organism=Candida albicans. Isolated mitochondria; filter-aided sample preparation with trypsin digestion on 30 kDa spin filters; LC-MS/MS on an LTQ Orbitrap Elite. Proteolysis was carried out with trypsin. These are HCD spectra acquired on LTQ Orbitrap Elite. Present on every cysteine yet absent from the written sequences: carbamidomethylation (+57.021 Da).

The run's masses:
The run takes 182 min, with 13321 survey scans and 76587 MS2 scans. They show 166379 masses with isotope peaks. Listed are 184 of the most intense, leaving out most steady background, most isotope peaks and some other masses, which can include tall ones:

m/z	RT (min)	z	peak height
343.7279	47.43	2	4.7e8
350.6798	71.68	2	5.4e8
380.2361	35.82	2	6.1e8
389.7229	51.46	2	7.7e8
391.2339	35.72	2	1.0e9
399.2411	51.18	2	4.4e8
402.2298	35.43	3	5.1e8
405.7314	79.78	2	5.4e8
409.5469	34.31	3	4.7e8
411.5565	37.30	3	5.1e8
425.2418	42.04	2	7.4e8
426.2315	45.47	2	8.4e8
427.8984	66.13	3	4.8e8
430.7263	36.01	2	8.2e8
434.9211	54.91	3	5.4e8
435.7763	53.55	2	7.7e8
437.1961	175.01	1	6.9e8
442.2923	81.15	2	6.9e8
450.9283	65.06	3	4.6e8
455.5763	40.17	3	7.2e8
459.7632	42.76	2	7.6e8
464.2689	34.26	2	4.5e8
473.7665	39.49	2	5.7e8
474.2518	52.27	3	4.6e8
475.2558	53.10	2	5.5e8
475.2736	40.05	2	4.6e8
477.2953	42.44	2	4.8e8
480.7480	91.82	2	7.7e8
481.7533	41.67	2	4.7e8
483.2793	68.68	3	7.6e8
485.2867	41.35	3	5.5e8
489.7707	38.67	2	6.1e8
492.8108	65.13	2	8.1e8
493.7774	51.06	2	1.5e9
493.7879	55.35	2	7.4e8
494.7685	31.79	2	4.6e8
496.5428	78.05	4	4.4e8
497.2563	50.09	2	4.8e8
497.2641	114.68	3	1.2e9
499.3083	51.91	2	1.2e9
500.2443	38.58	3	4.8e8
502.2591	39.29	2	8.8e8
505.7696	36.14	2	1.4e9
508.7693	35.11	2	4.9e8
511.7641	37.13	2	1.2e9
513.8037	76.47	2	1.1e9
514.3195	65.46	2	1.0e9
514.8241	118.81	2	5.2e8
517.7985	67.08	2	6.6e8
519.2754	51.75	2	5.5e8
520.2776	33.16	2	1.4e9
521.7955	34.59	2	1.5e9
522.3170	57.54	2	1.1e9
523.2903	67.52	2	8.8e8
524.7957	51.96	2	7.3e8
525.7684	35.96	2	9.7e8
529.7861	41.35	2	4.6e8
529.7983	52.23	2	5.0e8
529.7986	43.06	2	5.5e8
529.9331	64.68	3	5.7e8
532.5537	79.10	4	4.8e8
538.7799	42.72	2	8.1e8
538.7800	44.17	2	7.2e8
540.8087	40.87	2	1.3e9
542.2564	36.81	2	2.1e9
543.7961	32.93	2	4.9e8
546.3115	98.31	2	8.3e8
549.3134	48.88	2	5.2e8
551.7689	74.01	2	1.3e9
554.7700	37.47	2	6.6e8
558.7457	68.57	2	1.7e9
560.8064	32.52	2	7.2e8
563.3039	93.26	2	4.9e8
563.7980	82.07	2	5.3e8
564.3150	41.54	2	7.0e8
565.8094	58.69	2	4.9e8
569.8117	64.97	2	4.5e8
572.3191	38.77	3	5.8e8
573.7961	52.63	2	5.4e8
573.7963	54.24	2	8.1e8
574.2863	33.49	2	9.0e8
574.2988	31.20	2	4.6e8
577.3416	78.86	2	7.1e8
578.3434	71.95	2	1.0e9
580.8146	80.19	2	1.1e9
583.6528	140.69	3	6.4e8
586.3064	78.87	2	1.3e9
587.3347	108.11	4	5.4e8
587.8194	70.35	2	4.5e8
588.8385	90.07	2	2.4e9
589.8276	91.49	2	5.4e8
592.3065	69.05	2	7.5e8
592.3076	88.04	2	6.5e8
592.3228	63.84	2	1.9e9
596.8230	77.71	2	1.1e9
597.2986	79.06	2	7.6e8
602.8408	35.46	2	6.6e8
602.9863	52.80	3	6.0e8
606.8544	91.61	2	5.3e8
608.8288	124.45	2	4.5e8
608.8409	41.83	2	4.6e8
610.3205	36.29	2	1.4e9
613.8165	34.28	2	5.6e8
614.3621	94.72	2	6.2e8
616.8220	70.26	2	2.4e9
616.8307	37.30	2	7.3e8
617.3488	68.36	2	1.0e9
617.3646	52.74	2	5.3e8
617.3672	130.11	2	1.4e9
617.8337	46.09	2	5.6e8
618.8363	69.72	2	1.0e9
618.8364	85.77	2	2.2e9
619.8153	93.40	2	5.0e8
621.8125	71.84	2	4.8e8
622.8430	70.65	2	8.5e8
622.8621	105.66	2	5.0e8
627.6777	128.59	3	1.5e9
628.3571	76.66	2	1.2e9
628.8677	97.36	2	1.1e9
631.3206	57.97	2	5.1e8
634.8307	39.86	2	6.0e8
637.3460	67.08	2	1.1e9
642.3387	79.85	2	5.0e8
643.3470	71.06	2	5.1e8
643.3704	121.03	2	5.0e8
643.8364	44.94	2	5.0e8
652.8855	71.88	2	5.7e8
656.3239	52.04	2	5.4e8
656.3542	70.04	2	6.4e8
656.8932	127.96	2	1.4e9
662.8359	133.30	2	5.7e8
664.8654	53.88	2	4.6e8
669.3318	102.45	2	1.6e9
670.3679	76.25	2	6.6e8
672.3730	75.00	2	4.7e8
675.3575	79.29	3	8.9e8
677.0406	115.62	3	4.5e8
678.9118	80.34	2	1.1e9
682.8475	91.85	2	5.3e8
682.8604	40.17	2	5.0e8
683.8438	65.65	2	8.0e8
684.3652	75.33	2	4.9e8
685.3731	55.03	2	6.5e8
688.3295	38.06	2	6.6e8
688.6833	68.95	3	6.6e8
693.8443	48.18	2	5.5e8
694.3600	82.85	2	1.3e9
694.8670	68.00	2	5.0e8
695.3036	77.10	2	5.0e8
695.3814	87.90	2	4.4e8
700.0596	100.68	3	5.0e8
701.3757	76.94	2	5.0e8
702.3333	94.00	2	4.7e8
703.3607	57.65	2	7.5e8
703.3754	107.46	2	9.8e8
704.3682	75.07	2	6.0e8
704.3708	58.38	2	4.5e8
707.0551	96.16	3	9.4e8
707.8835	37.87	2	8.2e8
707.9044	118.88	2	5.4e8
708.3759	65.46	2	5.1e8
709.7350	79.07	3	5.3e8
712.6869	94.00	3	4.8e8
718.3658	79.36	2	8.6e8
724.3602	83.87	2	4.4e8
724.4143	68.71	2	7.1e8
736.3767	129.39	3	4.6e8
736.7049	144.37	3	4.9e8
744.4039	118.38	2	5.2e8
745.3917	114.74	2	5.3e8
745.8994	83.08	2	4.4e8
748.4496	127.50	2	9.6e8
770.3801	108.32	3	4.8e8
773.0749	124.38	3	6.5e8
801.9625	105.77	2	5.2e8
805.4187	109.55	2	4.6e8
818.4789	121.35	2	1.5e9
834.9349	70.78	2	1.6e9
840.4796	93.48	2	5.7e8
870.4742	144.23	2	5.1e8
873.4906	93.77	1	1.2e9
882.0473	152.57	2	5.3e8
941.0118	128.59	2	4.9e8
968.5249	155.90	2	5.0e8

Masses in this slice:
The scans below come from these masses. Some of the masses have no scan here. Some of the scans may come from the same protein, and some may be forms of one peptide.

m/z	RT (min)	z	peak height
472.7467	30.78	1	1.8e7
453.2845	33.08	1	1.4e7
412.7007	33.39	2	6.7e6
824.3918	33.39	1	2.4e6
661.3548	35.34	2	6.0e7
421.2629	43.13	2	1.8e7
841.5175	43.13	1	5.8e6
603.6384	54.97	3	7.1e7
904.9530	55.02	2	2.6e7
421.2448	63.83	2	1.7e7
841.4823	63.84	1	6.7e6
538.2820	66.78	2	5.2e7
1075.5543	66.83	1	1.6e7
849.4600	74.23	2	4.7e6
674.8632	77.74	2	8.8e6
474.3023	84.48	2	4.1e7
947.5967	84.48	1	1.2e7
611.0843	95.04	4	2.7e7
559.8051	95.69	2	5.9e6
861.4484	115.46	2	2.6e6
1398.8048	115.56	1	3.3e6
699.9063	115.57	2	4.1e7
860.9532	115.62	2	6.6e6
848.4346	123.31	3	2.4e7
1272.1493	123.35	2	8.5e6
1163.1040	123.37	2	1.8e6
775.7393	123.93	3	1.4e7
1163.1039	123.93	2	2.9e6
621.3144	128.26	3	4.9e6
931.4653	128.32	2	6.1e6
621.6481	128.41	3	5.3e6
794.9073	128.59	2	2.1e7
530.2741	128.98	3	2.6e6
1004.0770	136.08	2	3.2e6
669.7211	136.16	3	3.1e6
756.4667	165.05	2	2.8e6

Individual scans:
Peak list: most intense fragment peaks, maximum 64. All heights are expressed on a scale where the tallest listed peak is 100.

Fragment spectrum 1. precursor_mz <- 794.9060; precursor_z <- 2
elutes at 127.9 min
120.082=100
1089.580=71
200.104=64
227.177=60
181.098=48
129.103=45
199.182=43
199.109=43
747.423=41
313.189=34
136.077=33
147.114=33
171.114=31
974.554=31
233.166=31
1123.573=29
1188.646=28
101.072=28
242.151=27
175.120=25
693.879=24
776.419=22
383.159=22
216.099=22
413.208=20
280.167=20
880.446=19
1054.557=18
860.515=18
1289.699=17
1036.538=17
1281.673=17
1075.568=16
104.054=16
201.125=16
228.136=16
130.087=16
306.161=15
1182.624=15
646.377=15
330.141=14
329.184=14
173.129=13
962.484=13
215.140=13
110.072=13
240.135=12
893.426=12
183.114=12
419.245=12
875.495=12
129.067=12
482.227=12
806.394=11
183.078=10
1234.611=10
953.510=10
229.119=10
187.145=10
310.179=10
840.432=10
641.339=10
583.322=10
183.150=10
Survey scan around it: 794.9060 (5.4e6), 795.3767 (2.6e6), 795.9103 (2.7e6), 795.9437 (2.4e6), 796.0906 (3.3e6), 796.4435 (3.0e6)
Proposed sequence: SDPTVDNLTNLIMR
Match confidence: very strong, 99%
What each peak is: [(1089.580, "y9"), (747.423, "y6"), (974.554, "y8"), (1188.646, "y10"), (175.120, "y1"), (693.879, "y12 2+"), (383.159, "b4-H2O"), (413.208, "int. DPTV"), (860.515, "y7"), (1289.699, "y11"), (104.054, "imm M"), (306.161, "y2"), (646.377, "y5"), (329.184, "int. NLT"), (419.245, "y3"), (482.227, "b5-H2O")]

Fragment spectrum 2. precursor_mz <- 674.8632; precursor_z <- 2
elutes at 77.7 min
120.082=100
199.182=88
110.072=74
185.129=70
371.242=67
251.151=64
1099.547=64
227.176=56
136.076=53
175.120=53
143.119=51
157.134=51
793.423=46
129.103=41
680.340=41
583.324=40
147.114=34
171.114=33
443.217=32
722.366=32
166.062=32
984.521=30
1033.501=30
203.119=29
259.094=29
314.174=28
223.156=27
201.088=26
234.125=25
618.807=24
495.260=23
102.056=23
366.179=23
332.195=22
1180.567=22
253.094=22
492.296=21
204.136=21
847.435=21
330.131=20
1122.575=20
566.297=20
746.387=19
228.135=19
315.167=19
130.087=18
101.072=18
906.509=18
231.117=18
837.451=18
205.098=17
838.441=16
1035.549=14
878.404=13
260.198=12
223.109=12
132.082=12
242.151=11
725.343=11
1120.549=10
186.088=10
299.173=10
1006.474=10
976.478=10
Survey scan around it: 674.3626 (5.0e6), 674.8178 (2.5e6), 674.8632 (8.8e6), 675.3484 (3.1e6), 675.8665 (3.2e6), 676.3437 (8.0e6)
Proposed sequence: LAEEIINAYQGK
Match confidence: very strong, 99%
What each peak is: [(185.129, "b2"), (136.076, "imm Y"), (157.134, "a2"), (793.423, "y7"), (129.103, "y1-H2O"), (680.340, "y6"), (147.114, "y1"), (443.217, "b4"), (314.174, "b3"), (495.260, "y4"), (102.056, "imm E"), (332.195, "y3"), (204.136, "y2"), (330.131, "int. AEE"), (566.297, "y5"), (315.167, "y3-NH3"), (130.087, "y1-NH3"), (101.072, "imm Q"), (906.509, "y8"), (1035.549, "y9"), (299.173, "int. INA")]

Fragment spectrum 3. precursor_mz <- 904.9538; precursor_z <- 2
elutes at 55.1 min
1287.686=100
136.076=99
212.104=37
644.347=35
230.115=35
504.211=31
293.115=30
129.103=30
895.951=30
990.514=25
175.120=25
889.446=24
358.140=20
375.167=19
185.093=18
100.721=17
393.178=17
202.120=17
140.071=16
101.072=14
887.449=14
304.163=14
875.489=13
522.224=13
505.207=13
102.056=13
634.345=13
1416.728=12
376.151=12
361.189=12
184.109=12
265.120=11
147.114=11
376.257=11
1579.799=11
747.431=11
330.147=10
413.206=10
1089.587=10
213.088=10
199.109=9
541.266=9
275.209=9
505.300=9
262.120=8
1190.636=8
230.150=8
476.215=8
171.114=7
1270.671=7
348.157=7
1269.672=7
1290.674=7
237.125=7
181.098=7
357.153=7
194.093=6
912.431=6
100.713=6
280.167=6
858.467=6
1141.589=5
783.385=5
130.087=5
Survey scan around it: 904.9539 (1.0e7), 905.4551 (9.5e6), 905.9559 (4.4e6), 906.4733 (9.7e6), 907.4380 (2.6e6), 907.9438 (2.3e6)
Proposed sequence: QTYEPTVDQIEETKK
Match confidence: very strong, 99%
What each peak is: [(1287.686, "y11"), (136.076, "imm Y"), (212.104, "b2-H2O"), (644.347, "y11 2+"), (230.115, "b2"), (504.211, "b4-H2O"), (293.115, "int. YE"), (129.103, "y1-H2O"), (895.951, "p-H2O 2+"), (990.514, "y8"), (375.167, "b3-H2O"), (393.178, "b3"), (202.120, "a2"), (101.072, "a1"), (875.489, "y7"), (522.224, "b4"), (102.056, "imm E"), (634.345, "y5"), (1416.728, "y12"), (376.151, "b3-NH3"), (265.120, "int. TY"), (147.114, "y1"), (376.257, "y3"), (1579.799, "y13"), (747.431, "y6"), (413.206, "int. PTVD"), (1089.587, "y9"), (213.088, "b2-NH3"), (199.109, "int. PT"), (541.266, "int. PTVDQ"), (275.209, "y2"), (505.300, "y4"), (1190.636, "y10"), (230.150, "int. TK"), (171.114, "int. PT-CO"), (1270.671, "y11-NH3"), (1269.672, "y11-H2O"), (237.125, "int. TY-CO"), (181.098, "int. PT-H2O"), (858.467, "y7-NH3"), (130.087, "y1-NH3")]

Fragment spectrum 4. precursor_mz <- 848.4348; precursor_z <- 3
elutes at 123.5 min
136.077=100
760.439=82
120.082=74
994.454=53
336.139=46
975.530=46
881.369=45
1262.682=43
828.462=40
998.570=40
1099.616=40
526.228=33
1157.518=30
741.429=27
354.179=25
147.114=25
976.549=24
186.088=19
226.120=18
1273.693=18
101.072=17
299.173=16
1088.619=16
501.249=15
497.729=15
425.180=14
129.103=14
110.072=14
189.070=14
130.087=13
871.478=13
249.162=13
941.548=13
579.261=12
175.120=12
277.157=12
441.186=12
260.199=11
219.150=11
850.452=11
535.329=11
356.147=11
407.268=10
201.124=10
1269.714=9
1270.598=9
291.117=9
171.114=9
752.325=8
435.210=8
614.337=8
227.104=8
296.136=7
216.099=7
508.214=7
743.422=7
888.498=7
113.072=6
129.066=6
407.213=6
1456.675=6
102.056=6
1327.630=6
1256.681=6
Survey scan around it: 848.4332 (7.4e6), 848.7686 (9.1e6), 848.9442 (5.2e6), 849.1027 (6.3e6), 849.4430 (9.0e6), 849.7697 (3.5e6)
Proposed sequence: ASHETPEEIYLGQLSQPQQFLK
Match confidence: very strong, 99%
What each peak is: [(136.077, "imm Y"), (760.439, "y6"), (120.082, "imm F"), (994.454, "b9"), (975.530, "y8"), (881.369, "b8"), (526.228, "b5"), (1157.518, "b10"), (354.179, "int. QPQ"), (147.114, "y1"), (186.088, "int. GQ"), (226.120, "int. QP"), (1273.693, "y11"), (101.072, "imm Q"), (299.173, "int. LGQ"), (1088.619, "y9"), (501.249, "int. PQQF"), (497.729, "b9 2+"), (425.180, "b4"), (129.103, "y1-H2O"), (110.072, "imm H"), (130.087, "y1-NH3"), (871.478, "y7-NH3"), (249.162, "int. IY-CO"), (579.261, "b10 2+"), (277.157, "int. IY"), (441.186, "b8 2+"), (260.199, "y2"), (535.329, "y4"), (356.147, "int. PEE"), (407.268, "y3"), (201.124, "int. LS"), (1270.598, "b11"), (171.114, "int. LG"), (752.325, "b7"), (614.337, "int. PQQFL"), (227.104, "int. PE"), (296.136, "b3"), (216.099, "int. SQ"), (508.214, "b5-H2O"), (888.498, "y7"), (102.056, "imm E"), (1327.630, "b12"), (1256.681, "y11-NH3")]

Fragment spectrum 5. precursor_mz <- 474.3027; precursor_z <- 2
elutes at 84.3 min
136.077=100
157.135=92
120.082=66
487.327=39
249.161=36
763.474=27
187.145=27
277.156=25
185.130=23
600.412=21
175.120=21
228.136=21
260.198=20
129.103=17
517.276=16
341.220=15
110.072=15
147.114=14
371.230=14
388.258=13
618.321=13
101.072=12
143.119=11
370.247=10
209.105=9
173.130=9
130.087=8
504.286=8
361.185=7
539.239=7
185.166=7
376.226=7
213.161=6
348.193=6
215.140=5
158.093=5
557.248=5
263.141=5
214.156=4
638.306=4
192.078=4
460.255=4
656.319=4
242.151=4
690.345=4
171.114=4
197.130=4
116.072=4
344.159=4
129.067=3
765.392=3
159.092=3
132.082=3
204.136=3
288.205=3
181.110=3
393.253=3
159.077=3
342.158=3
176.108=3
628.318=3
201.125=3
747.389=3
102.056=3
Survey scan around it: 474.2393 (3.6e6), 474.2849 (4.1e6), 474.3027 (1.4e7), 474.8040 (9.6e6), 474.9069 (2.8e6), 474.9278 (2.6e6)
Proposed sequence: ALYIVQLK
Match confidence: very strong, 99%
What each peak is: [(136.077, "imm Y"), (157.135, "a2"), (487.327, "y4"), (249.161, "int. LY-CO"), (763.474, "y6"), (277.156, "int. LY"), (185.130, "b2"), (600.412, "y5"), (228.136, "int. VQ"), (260.198, "y2"), (129.103, "y1-H2O"), (341.220, "int. IVQ"), (147.114, "y1"), (371.230, "y3-NH3"), (388.258, "y3"), (101.072, "imm Q"), (370.247, "y3-H2O"), (130.087, "y1-NH3"), (504.286, "int. YIVQ"), (185.166, "int. IV-CO"), (376.226, "int. YIV"), (213.161, "int. IV"), (348.193, "b3"), (214.156, "int. QL-CO"), (242.151, "int. QL")]

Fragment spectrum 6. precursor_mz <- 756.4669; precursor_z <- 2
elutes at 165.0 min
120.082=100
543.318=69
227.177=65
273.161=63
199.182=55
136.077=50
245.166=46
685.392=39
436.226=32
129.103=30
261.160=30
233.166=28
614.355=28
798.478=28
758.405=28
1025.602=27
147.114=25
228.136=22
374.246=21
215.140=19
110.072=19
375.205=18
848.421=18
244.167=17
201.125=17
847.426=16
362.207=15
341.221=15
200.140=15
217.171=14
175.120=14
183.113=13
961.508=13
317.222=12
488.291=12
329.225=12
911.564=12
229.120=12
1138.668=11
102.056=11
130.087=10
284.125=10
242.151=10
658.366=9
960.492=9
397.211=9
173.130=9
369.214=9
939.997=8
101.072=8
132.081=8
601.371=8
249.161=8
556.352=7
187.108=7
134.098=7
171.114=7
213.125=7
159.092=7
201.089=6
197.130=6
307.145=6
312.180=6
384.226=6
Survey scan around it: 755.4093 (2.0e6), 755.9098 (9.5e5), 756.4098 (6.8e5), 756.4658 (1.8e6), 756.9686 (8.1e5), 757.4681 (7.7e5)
Proposed sequence: ILFLNLLAAPEGIK
Match confidence: very strong, 99%
What each peak is: [(120.082, "imm F"), (543.318, "y5"), (227.177, "b2"), (199.182, "a2"), (685.392, "y7"), (129.103, "y1-H2O"), (614.355, "y6"), (798.478, "y8"), (1025.602, "y10"), (147.114, "y1"), (374.246, "b3"), (375.205, "int. FLN"), (341.221, "int. LNL"), (317.222, "y3"), (488.291, "int. LFLN"), (911.564, "y9"), (102.056, "imm E"), (130.087, "y1-NH3"), (284.125, "int. PEG"), (397.211, "int. PEGI"), (601.371, "b5")]

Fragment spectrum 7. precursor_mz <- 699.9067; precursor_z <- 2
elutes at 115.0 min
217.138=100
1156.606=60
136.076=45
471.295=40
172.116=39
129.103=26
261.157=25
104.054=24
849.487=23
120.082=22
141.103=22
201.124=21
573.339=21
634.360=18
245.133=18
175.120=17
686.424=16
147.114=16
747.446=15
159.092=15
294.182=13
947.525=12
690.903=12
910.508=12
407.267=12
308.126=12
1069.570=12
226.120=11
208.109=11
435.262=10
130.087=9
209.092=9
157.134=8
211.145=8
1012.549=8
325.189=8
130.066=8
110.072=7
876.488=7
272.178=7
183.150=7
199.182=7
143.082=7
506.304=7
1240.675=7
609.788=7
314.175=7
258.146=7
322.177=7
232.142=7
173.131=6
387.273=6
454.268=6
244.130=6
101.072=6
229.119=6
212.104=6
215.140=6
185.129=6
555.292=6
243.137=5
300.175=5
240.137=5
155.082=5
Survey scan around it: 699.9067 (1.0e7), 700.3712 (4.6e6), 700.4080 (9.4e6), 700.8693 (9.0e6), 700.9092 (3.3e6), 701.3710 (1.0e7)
Proposed sequence: QPLLAEIYPLNK
Match confidence: very strong, 99%
What each peak is: [(136.076, "imm Y"), (471.295, "y4"), (129.103, "y1-H2O"), (261.157, "y2"), (634.360, "y5"), (147.114, "y1"), (747.446, "y6"), (947.525, "y8"), (690.903, "p-H2O 2+"), (910.508, "b8-H2O"), (226.120, "b2"), (208.109, "b2-H2O"), (435.262, "b4-NH3"), (130.087, "y1-NH3"), (209.092, "b2-NH3"), (325.189, "int. PLN"), (876.488, "y7"), (506.304, "b5-NH3"), (314.175, "int. LAE"), (322.177, "b3-NH3"), (454.268, "y4-NH3"), (244.130, "y2-NH3"), (101.072, "a1")]
Apparently also in the isolation window: MISGYYLGEVLR (2+, m/z 700.87): y1 175.120, b2 245.133, y3 387.273, y5 573.339, y6 686.424, y7 849.487, y8 1012.549, y9 1069.570, y10 1156.606

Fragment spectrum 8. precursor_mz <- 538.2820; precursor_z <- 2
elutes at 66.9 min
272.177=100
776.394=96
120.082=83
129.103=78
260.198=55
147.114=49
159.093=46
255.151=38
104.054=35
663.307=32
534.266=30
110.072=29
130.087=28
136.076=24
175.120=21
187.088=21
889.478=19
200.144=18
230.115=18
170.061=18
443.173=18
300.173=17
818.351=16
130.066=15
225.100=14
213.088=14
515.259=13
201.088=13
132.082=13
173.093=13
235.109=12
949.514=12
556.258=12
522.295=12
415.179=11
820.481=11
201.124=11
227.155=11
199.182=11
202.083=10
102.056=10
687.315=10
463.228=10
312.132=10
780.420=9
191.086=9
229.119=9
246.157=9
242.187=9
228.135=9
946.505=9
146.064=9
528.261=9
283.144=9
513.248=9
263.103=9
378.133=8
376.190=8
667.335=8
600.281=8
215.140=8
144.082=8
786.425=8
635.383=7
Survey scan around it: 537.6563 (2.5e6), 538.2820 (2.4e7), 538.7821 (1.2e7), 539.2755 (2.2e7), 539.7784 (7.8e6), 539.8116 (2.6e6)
Proposed sequence: WILEASNSR
Match confidence: very strong, 99%
What each peak is: [(272.177, "a2"), (776.394, "y7"), (159.093, "imm W"), (663.307, "y6"), (534.266, "y5"), (175.120, "y1"), (889.478, "y8"), (300.173, "b2"), (102.056, "imm E"), (463.228, "y4")]
Apparently also in the isolation window: MSSHIFDLK (2+, m/z 539.28): y1 147.114, y2 260.198, b4 443.173, y4 522.295, b5 556.258, y5 635.383, b7 818.351, y8 946.505

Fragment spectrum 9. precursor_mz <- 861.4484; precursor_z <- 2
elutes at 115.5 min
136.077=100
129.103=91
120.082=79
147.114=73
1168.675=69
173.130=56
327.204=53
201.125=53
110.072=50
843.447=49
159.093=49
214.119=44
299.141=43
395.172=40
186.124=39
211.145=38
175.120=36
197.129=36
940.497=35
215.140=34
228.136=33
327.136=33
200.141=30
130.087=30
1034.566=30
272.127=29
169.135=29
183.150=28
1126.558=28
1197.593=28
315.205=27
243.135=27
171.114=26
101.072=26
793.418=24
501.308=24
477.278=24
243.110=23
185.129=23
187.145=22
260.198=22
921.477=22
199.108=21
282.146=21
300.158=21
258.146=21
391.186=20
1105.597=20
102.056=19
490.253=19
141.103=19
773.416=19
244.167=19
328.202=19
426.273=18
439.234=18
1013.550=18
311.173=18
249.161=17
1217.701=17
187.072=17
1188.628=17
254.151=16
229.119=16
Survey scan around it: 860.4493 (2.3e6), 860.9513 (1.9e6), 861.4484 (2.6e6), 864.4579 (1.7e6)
Proposed sequence: SLDPTTALQNANSFIK via the M+2 peak
Match confidence: moderate, 80%
What each peak is: [(129.103, "y1-H2O"), (120.082, "imm F"), (147.114, "y1"), (173.130, "a2"), (201.125, "b2"), (130.087, "y1-NH3"), (1034.566, "y9"), (101.072, "imm Q"), (793.418, "y7"), (477.278, "y4-NH3"), (260.198, "y2"), (921.477, "y8"), (282.146, "int. PTT-H2O"), (300.158, "int. PTT"), (1105.597, "y10"), (1188.628, "y11-H2O")]

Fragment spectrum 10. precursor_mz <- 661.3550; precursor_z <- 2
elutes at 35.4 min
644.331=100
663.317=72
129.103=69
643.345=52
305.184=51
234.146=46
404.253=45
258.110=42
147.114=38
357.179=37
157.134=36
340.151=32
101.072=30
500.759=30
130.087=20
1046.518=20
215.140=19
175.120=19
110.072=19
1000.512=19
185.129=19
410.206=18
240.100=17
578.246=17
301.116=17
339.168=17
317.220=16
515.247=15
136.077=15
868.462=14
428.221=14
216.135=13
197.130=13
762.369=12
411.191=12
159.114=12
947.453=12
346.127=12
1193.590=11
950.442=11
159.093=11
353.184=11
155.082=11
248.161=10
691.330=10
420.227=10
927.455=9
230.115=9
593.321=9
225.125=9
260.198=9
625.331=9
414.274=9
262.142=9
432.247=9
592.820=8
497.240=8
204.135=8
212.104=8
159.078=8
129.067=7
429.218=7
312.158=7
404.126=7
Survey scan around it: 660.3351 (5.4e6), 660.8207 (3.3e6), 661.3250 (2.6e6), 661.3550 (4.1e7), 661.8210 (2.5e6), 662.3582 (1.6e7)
Proposed sequence: KSTSESAATSKPK
Match confidence: moderate, 70%
What each peak is: [(129.103, "y1-H2O"), (147.114, "y1"), (130.087, "y1-NH3"), (515.247, "b5-H2O"), (216.135, "b2"), (762.369, "b8"), (1193.590, "y12"), (950.442, "b10"), (691.330, "b7")]

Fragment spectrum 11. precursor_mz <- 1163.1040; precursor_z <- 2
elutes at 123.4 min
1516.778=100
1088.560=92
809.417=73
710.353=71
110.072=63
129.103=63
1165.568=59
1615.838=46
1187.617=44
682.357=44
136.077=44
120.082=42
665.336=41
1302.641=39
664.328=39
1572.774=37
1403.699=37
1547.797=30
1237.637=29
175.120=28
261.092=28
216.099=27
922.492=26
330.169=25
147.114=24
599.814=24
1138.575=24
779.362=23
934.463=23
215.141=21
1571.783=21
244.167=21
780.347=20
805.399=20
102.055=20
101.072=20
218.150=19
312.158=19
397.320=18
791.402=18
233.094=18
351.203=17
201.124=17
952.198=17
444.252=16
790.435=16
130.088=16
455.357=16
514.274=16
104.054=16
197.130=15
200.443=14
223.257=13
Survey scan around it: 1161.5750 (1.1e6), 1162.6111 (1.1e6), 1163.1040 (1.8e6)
Proposed sequence: ITTEQHVLTDVPLVDNFPMR
Match confidence: very strong, 99%
What each peak is: [(1516.778, "y13"), (1088.560, "y9"), (809.417, "b7"), (710.353, "b6"), (110.072, "imm H"), (1615.838, "y14"), (1187.617, "y10"), (682.357, "a6"), (120.082, "imm F"), (1302.641, "y11"), (664.328, "y5"), (1403.699, "y12"), (1237.637, "b11"), (175.120, "y1"), (922.492, "b8"), (330.169, "int. LTD"), (1138.575, "b10"), (779.362, "y6"), (215.141, "b2"), (102.055, "imm E"), (101.072, "imm Q"), (312.158, "int. DVP"), (791.402, "b7-H2O"), (104.054, "imm M"), (197.130, "b2-H2O")]

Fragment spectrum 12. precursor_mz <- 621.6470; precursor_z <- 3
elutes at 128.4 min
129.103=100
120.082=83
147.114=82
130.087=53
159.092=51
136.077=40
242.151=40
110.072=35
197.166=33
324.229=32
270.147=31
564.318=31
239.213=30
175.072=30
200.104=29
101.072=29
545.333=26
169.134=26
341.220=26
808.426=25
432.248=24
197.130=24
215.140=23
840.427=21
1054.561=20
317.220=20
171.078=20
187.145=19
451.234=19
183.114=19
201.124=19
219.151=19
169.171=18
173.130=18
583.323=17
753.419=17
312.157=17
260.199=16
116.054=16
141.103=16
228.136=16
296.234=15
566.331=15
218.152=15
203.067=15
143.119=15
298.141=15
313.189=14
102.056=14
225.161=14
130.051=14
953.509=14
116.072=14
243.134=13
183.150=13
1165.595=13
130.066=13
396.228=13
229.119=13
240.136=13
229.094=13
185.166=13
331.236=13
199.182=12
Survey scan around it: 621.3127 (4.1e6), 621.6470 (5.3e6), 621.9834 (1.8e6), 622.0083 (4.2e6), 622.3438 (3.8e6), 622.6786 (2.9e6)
Proposed sequence: DSITEKDLDNWIDAVK via the M+1 peak
Match confidence: strong, 90%
What each peak is: [(129.103, "y1-H2O"), (147.114, "y1"), (130.087, "y1-NH3"), (159.092, "imm W"), (175.072, "a2"), (545.333, "y5"), (432.248, "y4"), (317.220, "y3"), (203.067, "b2"), (298.141, "b3-H2O"), (102.056, "imm E")]

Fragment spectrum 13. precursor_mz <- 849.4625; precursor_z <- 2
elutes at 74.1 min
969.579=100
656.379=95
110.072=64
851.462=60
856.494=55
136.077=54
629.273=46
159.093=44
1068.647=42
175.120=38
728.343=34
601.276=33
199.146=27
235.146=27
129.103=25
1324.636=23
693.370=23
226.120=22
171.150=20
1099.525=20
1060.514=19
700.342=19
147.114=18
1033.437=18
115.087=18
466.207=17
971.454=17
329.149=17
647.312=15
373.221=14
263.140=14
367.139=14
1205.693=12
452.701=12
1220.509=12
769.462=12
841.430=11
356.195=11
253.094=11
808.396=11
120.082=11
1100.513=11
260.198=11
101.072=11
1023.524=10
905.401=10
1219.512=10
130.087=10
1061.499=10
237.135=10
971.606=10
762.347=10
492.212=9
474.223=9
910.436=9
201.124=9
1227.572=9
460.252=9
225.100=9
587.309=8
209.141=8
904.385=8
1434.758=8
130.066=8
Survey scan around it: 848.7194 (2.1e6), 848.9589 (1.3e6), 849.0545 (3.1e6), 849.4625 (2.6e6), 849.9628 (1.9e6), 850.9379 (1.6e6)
Proposed sequence: YVNDHVISIPVSPTR via the M+1 peak
Match confidence: very strong, 99%
What each peak is: [(969.579, "y9"), (656.379, "y6"), (110.072, "imm H"), (856.494, "y8"), (136.077, "imm Y"), (629.273, "b5"), (1068.647, "y10"), (175.120, "y1"), (728.343, "b6"), (601.276, "a5"), (235.146, "a2"), (700.342, "a6"), (466.207, "int. VNDH"), (329.149, "int. VND"), (373.221, "y3"), (263.140, "b2"), (367.139, "int. NDH"), (769.462, "y7"), (841.430, "b7"), (356.195, "y3-NH3"), (253.094, "int. DH"), (1023.524, "b9-H2O"), (237.135, "int. HV"), (492.212, "b4"), (201.124, "int. IS"), (460.252, "y4"), (225.100, "int. DH-CO"), (209.141, "int. HV-CO")]

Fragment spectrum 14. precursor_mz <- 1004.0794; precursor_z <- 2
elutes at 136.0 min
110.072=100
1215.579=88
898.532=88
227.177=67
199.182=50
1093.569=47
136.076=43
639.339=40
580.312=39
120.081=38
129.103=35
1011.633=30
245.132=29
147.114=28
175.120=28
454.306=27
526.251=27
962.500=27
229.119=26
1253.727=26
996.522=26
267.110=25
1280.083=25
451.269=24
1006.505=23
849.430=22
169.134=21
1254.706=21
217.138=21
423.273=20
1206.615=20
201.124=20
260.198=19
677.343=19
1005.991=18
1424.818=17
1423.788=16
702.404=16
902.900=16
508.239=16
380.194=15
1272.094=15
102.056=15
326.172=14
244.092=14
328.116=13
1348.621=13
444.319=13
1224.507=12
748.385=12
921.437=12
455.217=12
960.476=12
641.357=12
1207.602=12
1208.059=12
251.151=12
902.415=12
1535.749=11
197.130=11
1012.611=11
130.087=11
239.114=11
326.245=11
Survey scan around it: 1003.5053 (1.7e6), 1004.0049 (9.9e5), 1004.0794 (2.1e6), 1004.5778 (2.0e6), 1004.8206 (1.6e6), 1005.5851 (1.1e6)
Proposed sequence: LLVEEGLNQLPVEEAIIK
Match confidence: very strong, 99%
What each peak is: [(898.532, "y8"), (227.177, "b2"), (199.182, "a2"), (639.339, "int. PVEEAI"), (129.103, "y1-H2O"), (147.114, "y1"), (526.251, "int. PVEEA"), (1253.727, "y11"), (996.522, "b9"), (260.198, "y2"), (1423.788, "y13"), (702.404, "y6"), (102.056, "imm E"), (326.172, "int. PVE"), (444.319, "y4"), (455.217, "int. PVEE"), (641.357, "b6"), (130.087, "y1-NH3"), (326.245, "b3")]

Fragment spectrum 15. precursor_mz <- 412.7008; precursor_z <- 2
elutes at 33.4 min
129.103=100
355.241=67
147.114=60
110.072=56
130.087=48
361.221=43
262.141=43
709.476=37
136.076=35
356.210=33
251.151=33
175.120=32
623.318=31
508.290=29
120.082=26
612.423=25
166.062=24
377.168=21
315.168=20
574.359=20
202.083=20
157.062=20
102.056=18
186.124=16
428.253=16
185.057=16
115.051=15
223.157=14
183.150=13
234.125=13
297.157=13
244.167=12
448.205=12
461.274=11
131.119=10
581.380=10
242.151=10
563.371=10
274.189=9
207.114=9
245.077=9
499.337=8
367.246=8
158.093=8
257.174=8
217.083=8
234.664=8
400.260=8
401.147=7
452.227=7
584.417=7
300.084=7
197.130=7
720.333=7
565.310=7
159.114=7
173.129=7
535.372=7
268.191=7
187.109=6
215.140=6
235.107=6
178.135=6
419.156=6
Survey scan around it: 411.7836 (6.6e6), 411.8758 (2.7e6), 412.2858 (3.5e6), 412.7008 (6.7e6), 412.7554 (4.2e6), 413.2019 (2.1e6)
Proposed sequence: SNDFSVR
Match confidence: very strong, 99%
What each peak is: [(361.221, "y3"), (175.120, "y1"), (623.318, "y5"), (508.290, "y4"), (120.082, "imm F"), (202.083, "b2"), (185.057, "b2-NH3"), (274.189, "y2"), (158.093, "y1-NH3"), (300.084, "b3-NH3"), (720.333, "y6-NH3")]

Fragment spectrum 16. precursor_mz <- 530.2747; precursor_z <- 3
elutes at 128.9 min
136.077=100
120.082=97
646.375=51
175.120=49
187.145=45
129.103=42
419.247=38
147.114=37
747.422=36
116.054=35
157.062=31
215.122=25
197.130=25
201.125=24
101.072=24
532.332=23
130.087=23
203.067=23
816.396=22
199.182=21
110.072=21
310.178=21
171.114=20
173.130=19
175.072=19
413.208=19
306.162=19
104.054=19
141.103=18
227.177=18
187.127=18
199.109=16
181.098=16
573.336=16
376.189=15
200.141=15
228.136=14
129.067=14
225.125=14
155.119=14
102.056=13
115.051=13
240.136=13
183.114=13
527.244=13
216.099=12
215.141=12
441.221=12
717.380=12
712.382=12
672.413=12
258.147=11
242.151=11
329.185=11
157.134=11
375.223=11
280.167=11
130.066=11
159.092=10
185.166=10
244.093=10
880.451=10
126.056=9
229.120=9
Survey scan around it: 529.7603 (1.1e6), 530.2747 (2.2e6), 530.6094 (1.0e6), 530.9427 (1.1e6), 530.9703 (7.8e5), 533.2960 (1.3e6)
The same neutral mass as scan 1, at another charge. The peaks in common include scan 1's y1, y2, y3, y5 and y6.
Proposed sequence: SDPTVDNLTNLIMR
Match confidence: very strong, 99%
What each peak is: [(646.375, "y5"), (175.120, "y1"), (419.247, "y3"), (747.422, "y6"), (532.332, "y4"), (203.067, "b2"), (175.072, "a2"), (306.162, "y2"), (104.054, "imm M")]

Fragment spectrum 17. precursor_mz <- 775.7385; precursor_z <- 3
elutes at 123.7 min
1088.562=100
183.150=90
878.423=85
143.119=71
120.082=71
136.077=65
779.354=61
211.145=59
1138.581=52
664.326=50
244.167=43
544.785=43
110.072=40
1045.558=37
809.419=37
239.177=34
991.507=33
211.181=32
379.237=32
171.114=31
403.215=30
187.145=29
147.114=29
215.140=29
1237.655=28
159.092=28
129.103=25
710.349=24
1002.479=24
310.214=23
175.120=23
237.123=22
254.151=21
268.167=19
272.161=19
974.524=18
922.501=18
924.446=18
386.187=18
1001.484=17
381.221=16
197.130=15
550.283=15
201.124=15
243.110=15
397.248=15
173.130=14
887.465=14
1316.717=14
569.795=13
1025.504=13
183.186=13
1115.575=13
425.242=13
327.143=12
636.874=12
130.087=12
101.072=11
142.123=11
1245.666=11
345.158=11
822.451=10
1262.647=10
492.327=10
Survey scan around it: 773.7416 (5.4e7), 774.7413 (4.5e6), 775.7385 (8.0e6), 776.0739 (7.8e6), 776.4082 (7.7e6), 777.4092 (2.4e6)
Same neutral mass as scan 11, in a different charge state and at about the same time. Recurring here: scan 11's b7, b8, b10, b11, y1, y5, y6 and y9.
Proposed sequence: ITTEQHVLTDVPLVDNFPMR
Match confidence: very strong, 99%
What each peak is: [(1088.562, "y9"), (183.150, "int. PL-CO"), (878.423, "y7"), (120.082, "imm F"), (779.354, "y6"), (211.145, "int. PL"), (1138.581, "b10"), (664.326, "y5"), (544.785, "y9 2+"), (110.072, "imm H"), (809.419, "b7"), (991.507, "y8"), (403.215, "y3"), (187.145, "a2"), (215.140, "b2"), (1237.655, "b11"), (710.349, "b6"), (310.214, "int. VPL"), (175.120, "y1"), (922.501, "b8"), (386.187, "y3-NH3"), (197.130, "b2-H2O"), (550.283, "y4"), (569.795, "b10 2+"), (425.242, "int. DVPL"), (101.072, "imm Q")]

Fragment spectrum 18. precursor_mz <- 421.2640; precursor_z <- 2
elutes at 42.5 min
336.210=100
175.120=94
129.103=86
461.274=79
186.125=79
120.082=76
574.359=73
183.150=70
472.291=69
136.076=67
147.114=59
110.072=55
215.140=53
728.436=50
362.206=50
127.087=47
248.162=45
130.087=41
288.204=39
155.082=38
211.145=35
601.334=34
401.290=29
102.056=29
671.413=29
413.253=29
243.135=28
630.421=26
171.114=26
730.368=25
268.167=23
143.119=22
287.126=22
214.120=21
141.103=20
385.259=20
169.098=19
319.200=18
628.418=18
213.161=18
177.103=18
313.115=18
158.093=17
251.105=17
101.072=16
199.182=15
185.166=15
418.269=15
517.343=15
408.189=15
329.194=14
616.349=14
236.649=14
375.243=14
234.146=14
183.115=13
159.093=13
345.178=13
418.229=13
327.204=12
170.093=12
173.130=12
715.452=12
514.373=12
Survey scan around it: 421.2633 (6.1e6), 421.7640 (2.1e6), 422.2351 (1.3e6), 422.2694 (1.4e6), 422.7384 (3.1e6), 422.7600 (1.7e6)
Proposed sequence: LGPLVNTK
Match confidence: very strong, 99%
What each peak is: [(336.210, "y6 2+"), (129.103, "y1-H2O"), (461.274, "y4"), (574.359, "y5"), (147.114, "y1"), (728.436, "y7"), (362.206, "y3"), (248.162, "y2"), (130.087, "y1-NH3"), (671.413, "y6"), (171.114, "b2"), (268.167, "b3"), (143.119, "a2"), (345.178, "y3-NH3"), (327.204, "y6-H2O 2+")]

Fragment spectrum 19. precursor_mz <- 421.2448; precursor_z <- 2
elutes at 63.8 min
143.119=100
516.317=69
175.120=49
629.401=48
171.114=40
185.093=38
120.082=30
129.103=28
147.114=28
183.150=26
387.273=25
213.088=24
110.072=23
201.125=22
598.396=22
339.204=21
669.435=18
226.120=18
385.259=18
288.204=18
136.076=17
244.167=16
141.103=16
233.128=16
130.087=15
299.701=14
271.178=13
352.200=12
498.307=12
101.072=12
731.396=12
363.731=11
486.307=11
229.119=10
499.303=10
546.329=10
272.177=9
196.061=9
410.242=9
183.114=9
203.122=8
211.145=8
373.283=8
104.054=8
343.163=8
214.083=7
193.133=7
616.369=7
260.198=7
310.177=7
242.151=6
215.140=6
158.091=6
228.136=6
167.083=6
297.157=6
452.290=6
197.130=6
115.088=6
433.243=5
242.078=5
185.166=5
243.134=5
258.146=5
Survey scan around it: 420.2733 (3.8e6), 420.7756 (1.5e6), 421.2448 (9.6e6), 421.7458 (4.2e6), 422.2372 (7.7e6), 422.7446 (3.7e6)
Proposed sequence: DPIEVLR
Match confidence: very strong, 99%
What each peak is: [(516.317, "y4"), (175.120, "y1"), (629.401, "y5"), (185.093, "a2"), (387.273, "y3"), (213.088, "b2"), (288.204, "y2"), (271.178, "y2-NH3"), (498.307, "y4-H2O"), (363.731, "y6 2+"), (158.091, "y1-NH3")]

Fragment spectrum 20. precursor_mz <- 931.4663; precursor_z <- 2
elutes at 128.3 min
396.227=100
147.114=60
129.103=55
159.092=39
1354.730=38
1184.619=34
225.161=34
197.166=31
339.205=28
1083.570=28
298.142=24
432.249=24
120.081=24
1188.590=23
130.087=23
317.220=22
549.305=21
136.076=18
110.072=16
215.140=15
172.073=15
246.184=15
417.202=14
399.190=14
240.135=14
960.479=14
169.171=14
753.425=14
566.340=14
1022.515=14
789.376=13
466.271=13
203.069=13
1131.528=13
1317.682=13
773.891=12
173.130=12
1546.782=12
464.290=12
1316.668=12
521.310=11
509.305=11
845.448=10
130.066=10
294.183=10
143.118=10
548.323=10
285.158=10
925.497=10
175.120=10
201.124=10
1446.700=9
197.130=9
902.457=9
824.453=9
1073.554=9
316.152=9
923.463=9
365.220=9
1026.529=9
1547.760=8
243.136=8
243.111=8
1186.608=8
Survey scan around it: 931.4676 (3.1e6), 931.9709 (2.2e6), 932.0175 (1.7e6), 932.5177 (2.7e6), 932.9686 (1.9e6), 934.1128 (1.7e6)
Proposed sequence: DSITEKDLDNWIDAVK
Match confidence: very strong, 99%
What each peak is: [(147.114, "y1"), (129.103, "y1-H2O"), (159.092, "imm W"), (298.142, "b3-H2O"), (432.249, "y4"), (1188.590, "y10"), (130.087, "y1-NH3"), (317.220, "y3"), (246.184, "y2"), (417.202, "b4"), (399.190, "b4-H2O"), (960.479, "y8"), (789.376, "b7"), (203.069, "b2"), (1131.528, "b10"), (1317.682, "y11 isotope"), (773.891, "y13 2+"), (1546.782, "y13"), (1316.668, "y11"), (845.448, "y7"), (902.457, "b8"), (1073.554, "y9"), (316.152, "b3")]

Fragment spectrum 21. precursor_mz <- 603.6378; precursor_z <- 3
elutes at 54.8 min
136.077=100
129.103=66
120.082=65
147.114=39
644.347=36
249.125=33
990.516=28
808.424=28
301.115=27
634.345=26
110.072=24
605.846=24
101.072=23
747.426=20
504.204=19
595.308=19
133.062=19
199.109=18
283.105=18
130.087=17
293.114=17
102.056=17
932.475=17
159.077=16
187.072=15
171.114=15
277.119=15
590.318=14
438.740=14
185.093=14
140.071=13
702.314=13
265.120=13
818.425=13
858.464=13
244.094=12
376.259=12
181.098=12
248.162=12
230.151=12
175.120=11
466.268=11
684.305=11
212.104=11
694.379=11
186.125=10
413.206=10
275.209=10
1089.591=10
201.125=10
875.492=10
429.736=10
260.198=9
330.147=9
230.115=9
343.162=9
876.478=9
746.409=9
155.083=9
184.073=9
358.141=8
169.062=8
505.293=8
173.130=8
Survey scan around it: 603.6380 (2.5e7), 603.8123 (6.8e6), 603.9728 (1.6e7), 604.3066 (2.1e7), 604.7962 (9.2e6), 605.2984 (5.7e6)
The same neutral mass as scan 3, at another charge and at about the same time. Shared peaks include that scan's y2, y3, y5, y6, y7, y8, y9 and y11 2+.
Proposed sequence: QTYEPTVDQIEETKK
Match confidence: very strong, 99%
What each peak is: [(136.077, "imm Y"), (129.103, "y1-H2O"), (147.114, "y1"), (644.347, "y11 2+"), (990.516, "y8"), (634.345, "y5"), (101.072, "a1"), (747.426, "y6"), (130.087, "y1-NH3"), (102.056, "imm E"), (702.314, "b6-H2O"), (858.464, "y7-NH3"), (376.259, "y3"), (212.104, "b2-H2O"), (413.206, "int. PTVD"), (275.209, "y2"), (1089.591, "y9"), (875.492, "y7"), (429.736, "y7-NH3 2+"), (230.115, "b2"), (343.162, "int. VDQ")]

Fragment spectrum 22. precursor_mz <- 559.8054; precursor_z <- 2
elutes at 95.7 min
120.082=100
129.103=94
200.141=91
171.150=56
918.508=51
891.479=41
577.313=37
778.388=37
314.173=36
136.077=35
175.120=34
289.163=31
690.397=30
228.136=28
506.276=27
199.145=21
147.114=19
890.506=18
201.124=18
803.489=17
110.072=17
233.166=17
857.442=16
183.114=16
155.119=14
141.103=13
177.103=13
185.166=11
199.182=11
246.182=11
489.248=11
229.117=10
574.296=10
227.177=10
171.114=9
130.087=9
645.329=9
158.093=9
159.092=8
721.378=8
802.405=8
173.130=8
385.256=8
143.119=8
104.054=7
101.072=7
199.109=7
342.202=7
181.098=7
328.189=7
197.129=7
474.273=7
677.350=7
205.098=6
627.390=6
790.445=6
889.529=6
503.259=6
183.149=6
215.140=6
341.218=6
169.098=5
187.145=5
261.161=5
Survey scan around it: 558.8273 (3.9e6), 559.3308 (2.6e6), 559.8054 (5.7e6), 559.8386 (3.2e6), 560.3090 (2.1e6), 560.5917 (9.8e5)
Proposed sequence: NILGFAVDNR
Match confidence: very strong, 99%
What each peak is: [(120.082, "imm F"), (200.141, "a2"), (891.479, "y8"), (778.388, "y7"), (175.120, "y1"), (289.163, "y2"), (228.136, "b2"), (574.296, "y5"), (158.093, "y1-NH3"), (503.259, "y4"), (341.218, "b3")]

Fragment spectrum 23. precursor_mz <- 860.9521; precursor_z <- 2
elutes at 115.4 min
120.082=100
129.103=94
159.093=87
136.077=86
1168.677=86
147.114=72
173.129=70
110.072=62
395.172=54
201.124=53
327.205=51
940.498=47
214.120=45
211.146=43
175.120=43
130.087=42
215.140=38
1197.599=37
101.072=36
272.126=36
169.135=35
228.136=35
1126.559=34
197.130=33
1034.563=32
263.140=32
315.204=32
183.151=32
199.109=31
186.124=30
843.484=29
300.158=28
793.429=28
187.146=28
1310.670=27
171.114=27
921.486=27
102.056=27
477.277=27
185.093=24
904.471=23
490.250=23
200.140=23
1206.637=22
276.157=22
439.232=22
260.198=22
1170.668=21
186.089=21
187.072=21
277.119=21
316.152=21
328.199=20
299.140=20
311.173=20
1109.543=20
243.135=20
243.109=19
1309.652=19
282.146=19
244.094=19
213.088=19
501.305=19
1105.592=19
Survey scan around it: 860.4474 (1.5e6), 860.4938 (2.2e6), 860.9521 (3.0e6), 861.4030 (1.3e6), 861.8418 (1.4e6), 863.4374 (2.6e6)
Proposed sequence: SLDPTTALQNANSFIK via the M+1 peak
Match confidence: very strong, 99%
What each peak is: [(120.082, "imm F"), (129.103, "y1-H2O"), (147.114, "y1"), (173.129, "a2"), (201.124, "b2"), (130.087, "y1-NH3"), (101.072, "imm Q"), (1034.563, "y9"), (300.158, "int. PTT"), (793.429, "y7"), (921.486, "y8"), (477.277, "y4-NH3"), (1206.637, "y11"), (260.198, "y2"), (316.152, "b3"), (282.146, "int. PTT-H2O"), (1105.592, "y10")]

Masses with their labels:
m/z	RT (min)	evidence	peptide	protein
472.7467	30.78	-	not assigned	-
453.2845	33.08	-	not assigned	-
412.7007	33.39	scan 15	SNDFSVR	Small ribosomal subunit protein uS7m (Q5AK02)
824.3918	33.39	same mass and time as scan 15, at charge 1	SNDFSVR	Small ribosomal subunit protein uS7m (Q5AK02)
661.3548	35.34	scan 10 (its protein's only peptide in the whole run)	KSTSESAATSKPK (uncertain)	Signal recognition particle subunit (Q59TA2), if the peptide is right (rests on one peptide)
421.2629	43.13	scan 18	LGPLVNTK	Small ribosomal subunit protein uS7m (Q5AK02)
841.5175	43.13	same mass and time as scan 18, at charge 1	LGPLVNTK	Small ribosomal subunit protein uS7m (Q5AK02)
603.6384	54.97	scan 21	QTYEPTVDQIEETKK	Small ribosomal subunit protein uS7m (Q5AK02)
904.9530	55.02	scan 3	QTYEPTVDQIEETKK	Small ribosomal subunit protein uS7m (Q5AK02)
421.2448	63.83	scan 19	DPIEVLR	Small ribosomal subunit protein uS7m (Q5AK02)
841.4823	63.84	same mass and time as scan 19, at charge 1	DPIEVLR	Small ribosomal subunit protein uS7m (Q5AK02)
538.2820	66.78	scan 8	WILEASNSR	Small ribosomal subunit protein uS7m (Q5AK02)
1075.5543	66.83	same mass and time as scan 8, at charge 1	WILEASNSR	Small ribosomal subunit protein uS7m (Q5AK02)
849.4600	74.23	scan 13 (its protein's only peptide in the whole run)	YVNDHVISIPVSPTR via the M+1 peak	TAF14 (rests on one peptide)
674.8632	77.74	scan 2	LAEEIINAYQGK	Small ribosomal subunit protein uS7m (Q5AK02)
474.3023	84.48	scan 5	ALYIVQLK	Small ribosomal subunit protein uS7m (Q5AK02)
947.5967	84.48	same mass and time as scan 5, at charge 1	ALYIVQLK	Small ribosomal subunit protein uS7m (Q5AK02)
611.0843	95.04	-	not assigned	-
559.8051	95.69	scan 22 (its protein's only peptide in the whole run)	NILGFAVDNR	CAF17 (rests on one peptide)
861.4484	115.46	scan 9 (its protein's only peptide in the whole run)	SLDPTTALQNANSFIK via the M+2 peak (uncertain)	CAF17, if the peptide is right (rests on one peptide)
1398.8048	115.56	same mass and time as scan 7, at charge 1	QPLLAEIYPLNK	Small ribosomal subunit protein uS7m (Q5AK02)
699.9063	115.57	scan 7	QPLLAEIYPLNK	Small ribosomal subunit protein uS7m (Q5AK02)
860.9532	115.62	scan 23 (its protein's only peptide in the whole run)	SLDPTTALQNANSFIK via the M+1 peak	CAF17 (rests on one peptide)
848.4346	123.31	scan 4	ASHETPEEIYLGQLSQPQQFLK	Small ribosomal subunit protein uS7m (Q5AK02)
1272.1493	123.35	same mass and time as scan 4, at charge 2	ASHETPEEIYLGQLSQPQQFLK	Small ribosomal subunit protein uS7m (Q5AK02)
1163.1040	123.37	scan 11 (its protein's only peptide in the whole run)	ITTEQHVLTDVPLVDNFPMR	TAF14 (rests on one peptide)
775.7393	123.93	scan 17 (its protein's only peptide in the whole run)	ITTEQHVLTDVPLVDNFPMR	TAF14 (rests on one peptide)
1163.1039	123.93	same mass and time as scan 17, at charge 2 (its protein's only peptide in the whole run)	ITTEQHVLTDVPLVDNFPMR	TAF14 (rests on one peptide)
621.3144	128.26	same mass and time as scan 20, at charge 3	DSITEKDLDNWIDAVK	Small ribosomal subunit protein uS7m (Q5AK02)
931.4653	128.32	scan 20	DSITEKDLDNWIDAVK	Small ribosomal subunit protein uS7m (Q5AK02)
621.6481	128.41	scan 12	DSITEKDLDNWIDAVK via the M+1 peak	Small ribosomal subunit protein uS7m (Q5AK02)
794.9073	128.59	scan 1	SDPTVDNLTNLIMR	Small ribosomal subunit protein uS7m (Q5AK02)
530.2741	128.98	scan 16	SDPTVDNLTNLIMR	Small ribosomal subunit protein uS7m (Q5AK02)
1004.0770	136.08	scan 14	LLVEEGLNQLPVEEAIIK	FUR1
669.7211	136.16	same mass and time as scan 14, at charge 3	LLVEEGLNQLPVEEAIIK	FUR1
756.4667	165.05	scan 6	ILFLNLLAAPEGIK	FUR1

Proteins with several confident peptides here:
- Scans 1, 2, 3, 4, 5, 7, 8, 12, 15, 16, 18, 19, 20 and 21: 11 peptides of Small ribosomal subunit protein uS7m (CAALFM_C505250CA, Q5AK02). These scans cover residues 35-62, 69-105, 115-128, 142-149, 153-159, 165-172, 200-208 and 210-228 of its 251 residues.
- Scans 6 and 14: 2 peptides of uracil phosphoribosyltransferase (FUR1, Q59QT3). These scans cover residues 47-64 and 165-178 of its 218 residues.
- Scans 11, 13 and 17: 2 peptides of TATA-binding protein-associated factor (TAF14, A0A1D8PH31). These scans cover residues 10-29 and 114-128 of its 263 residues.
- Scans 22 and 23: 2 peptides of Iron-sulfur cluster assembly factor IBA57 homolog, mitochondrial (CAF17, Q5AEF0). These scans cover residues 185-200 and 212-221 of its 469 residues. Scan 9 may belong here too.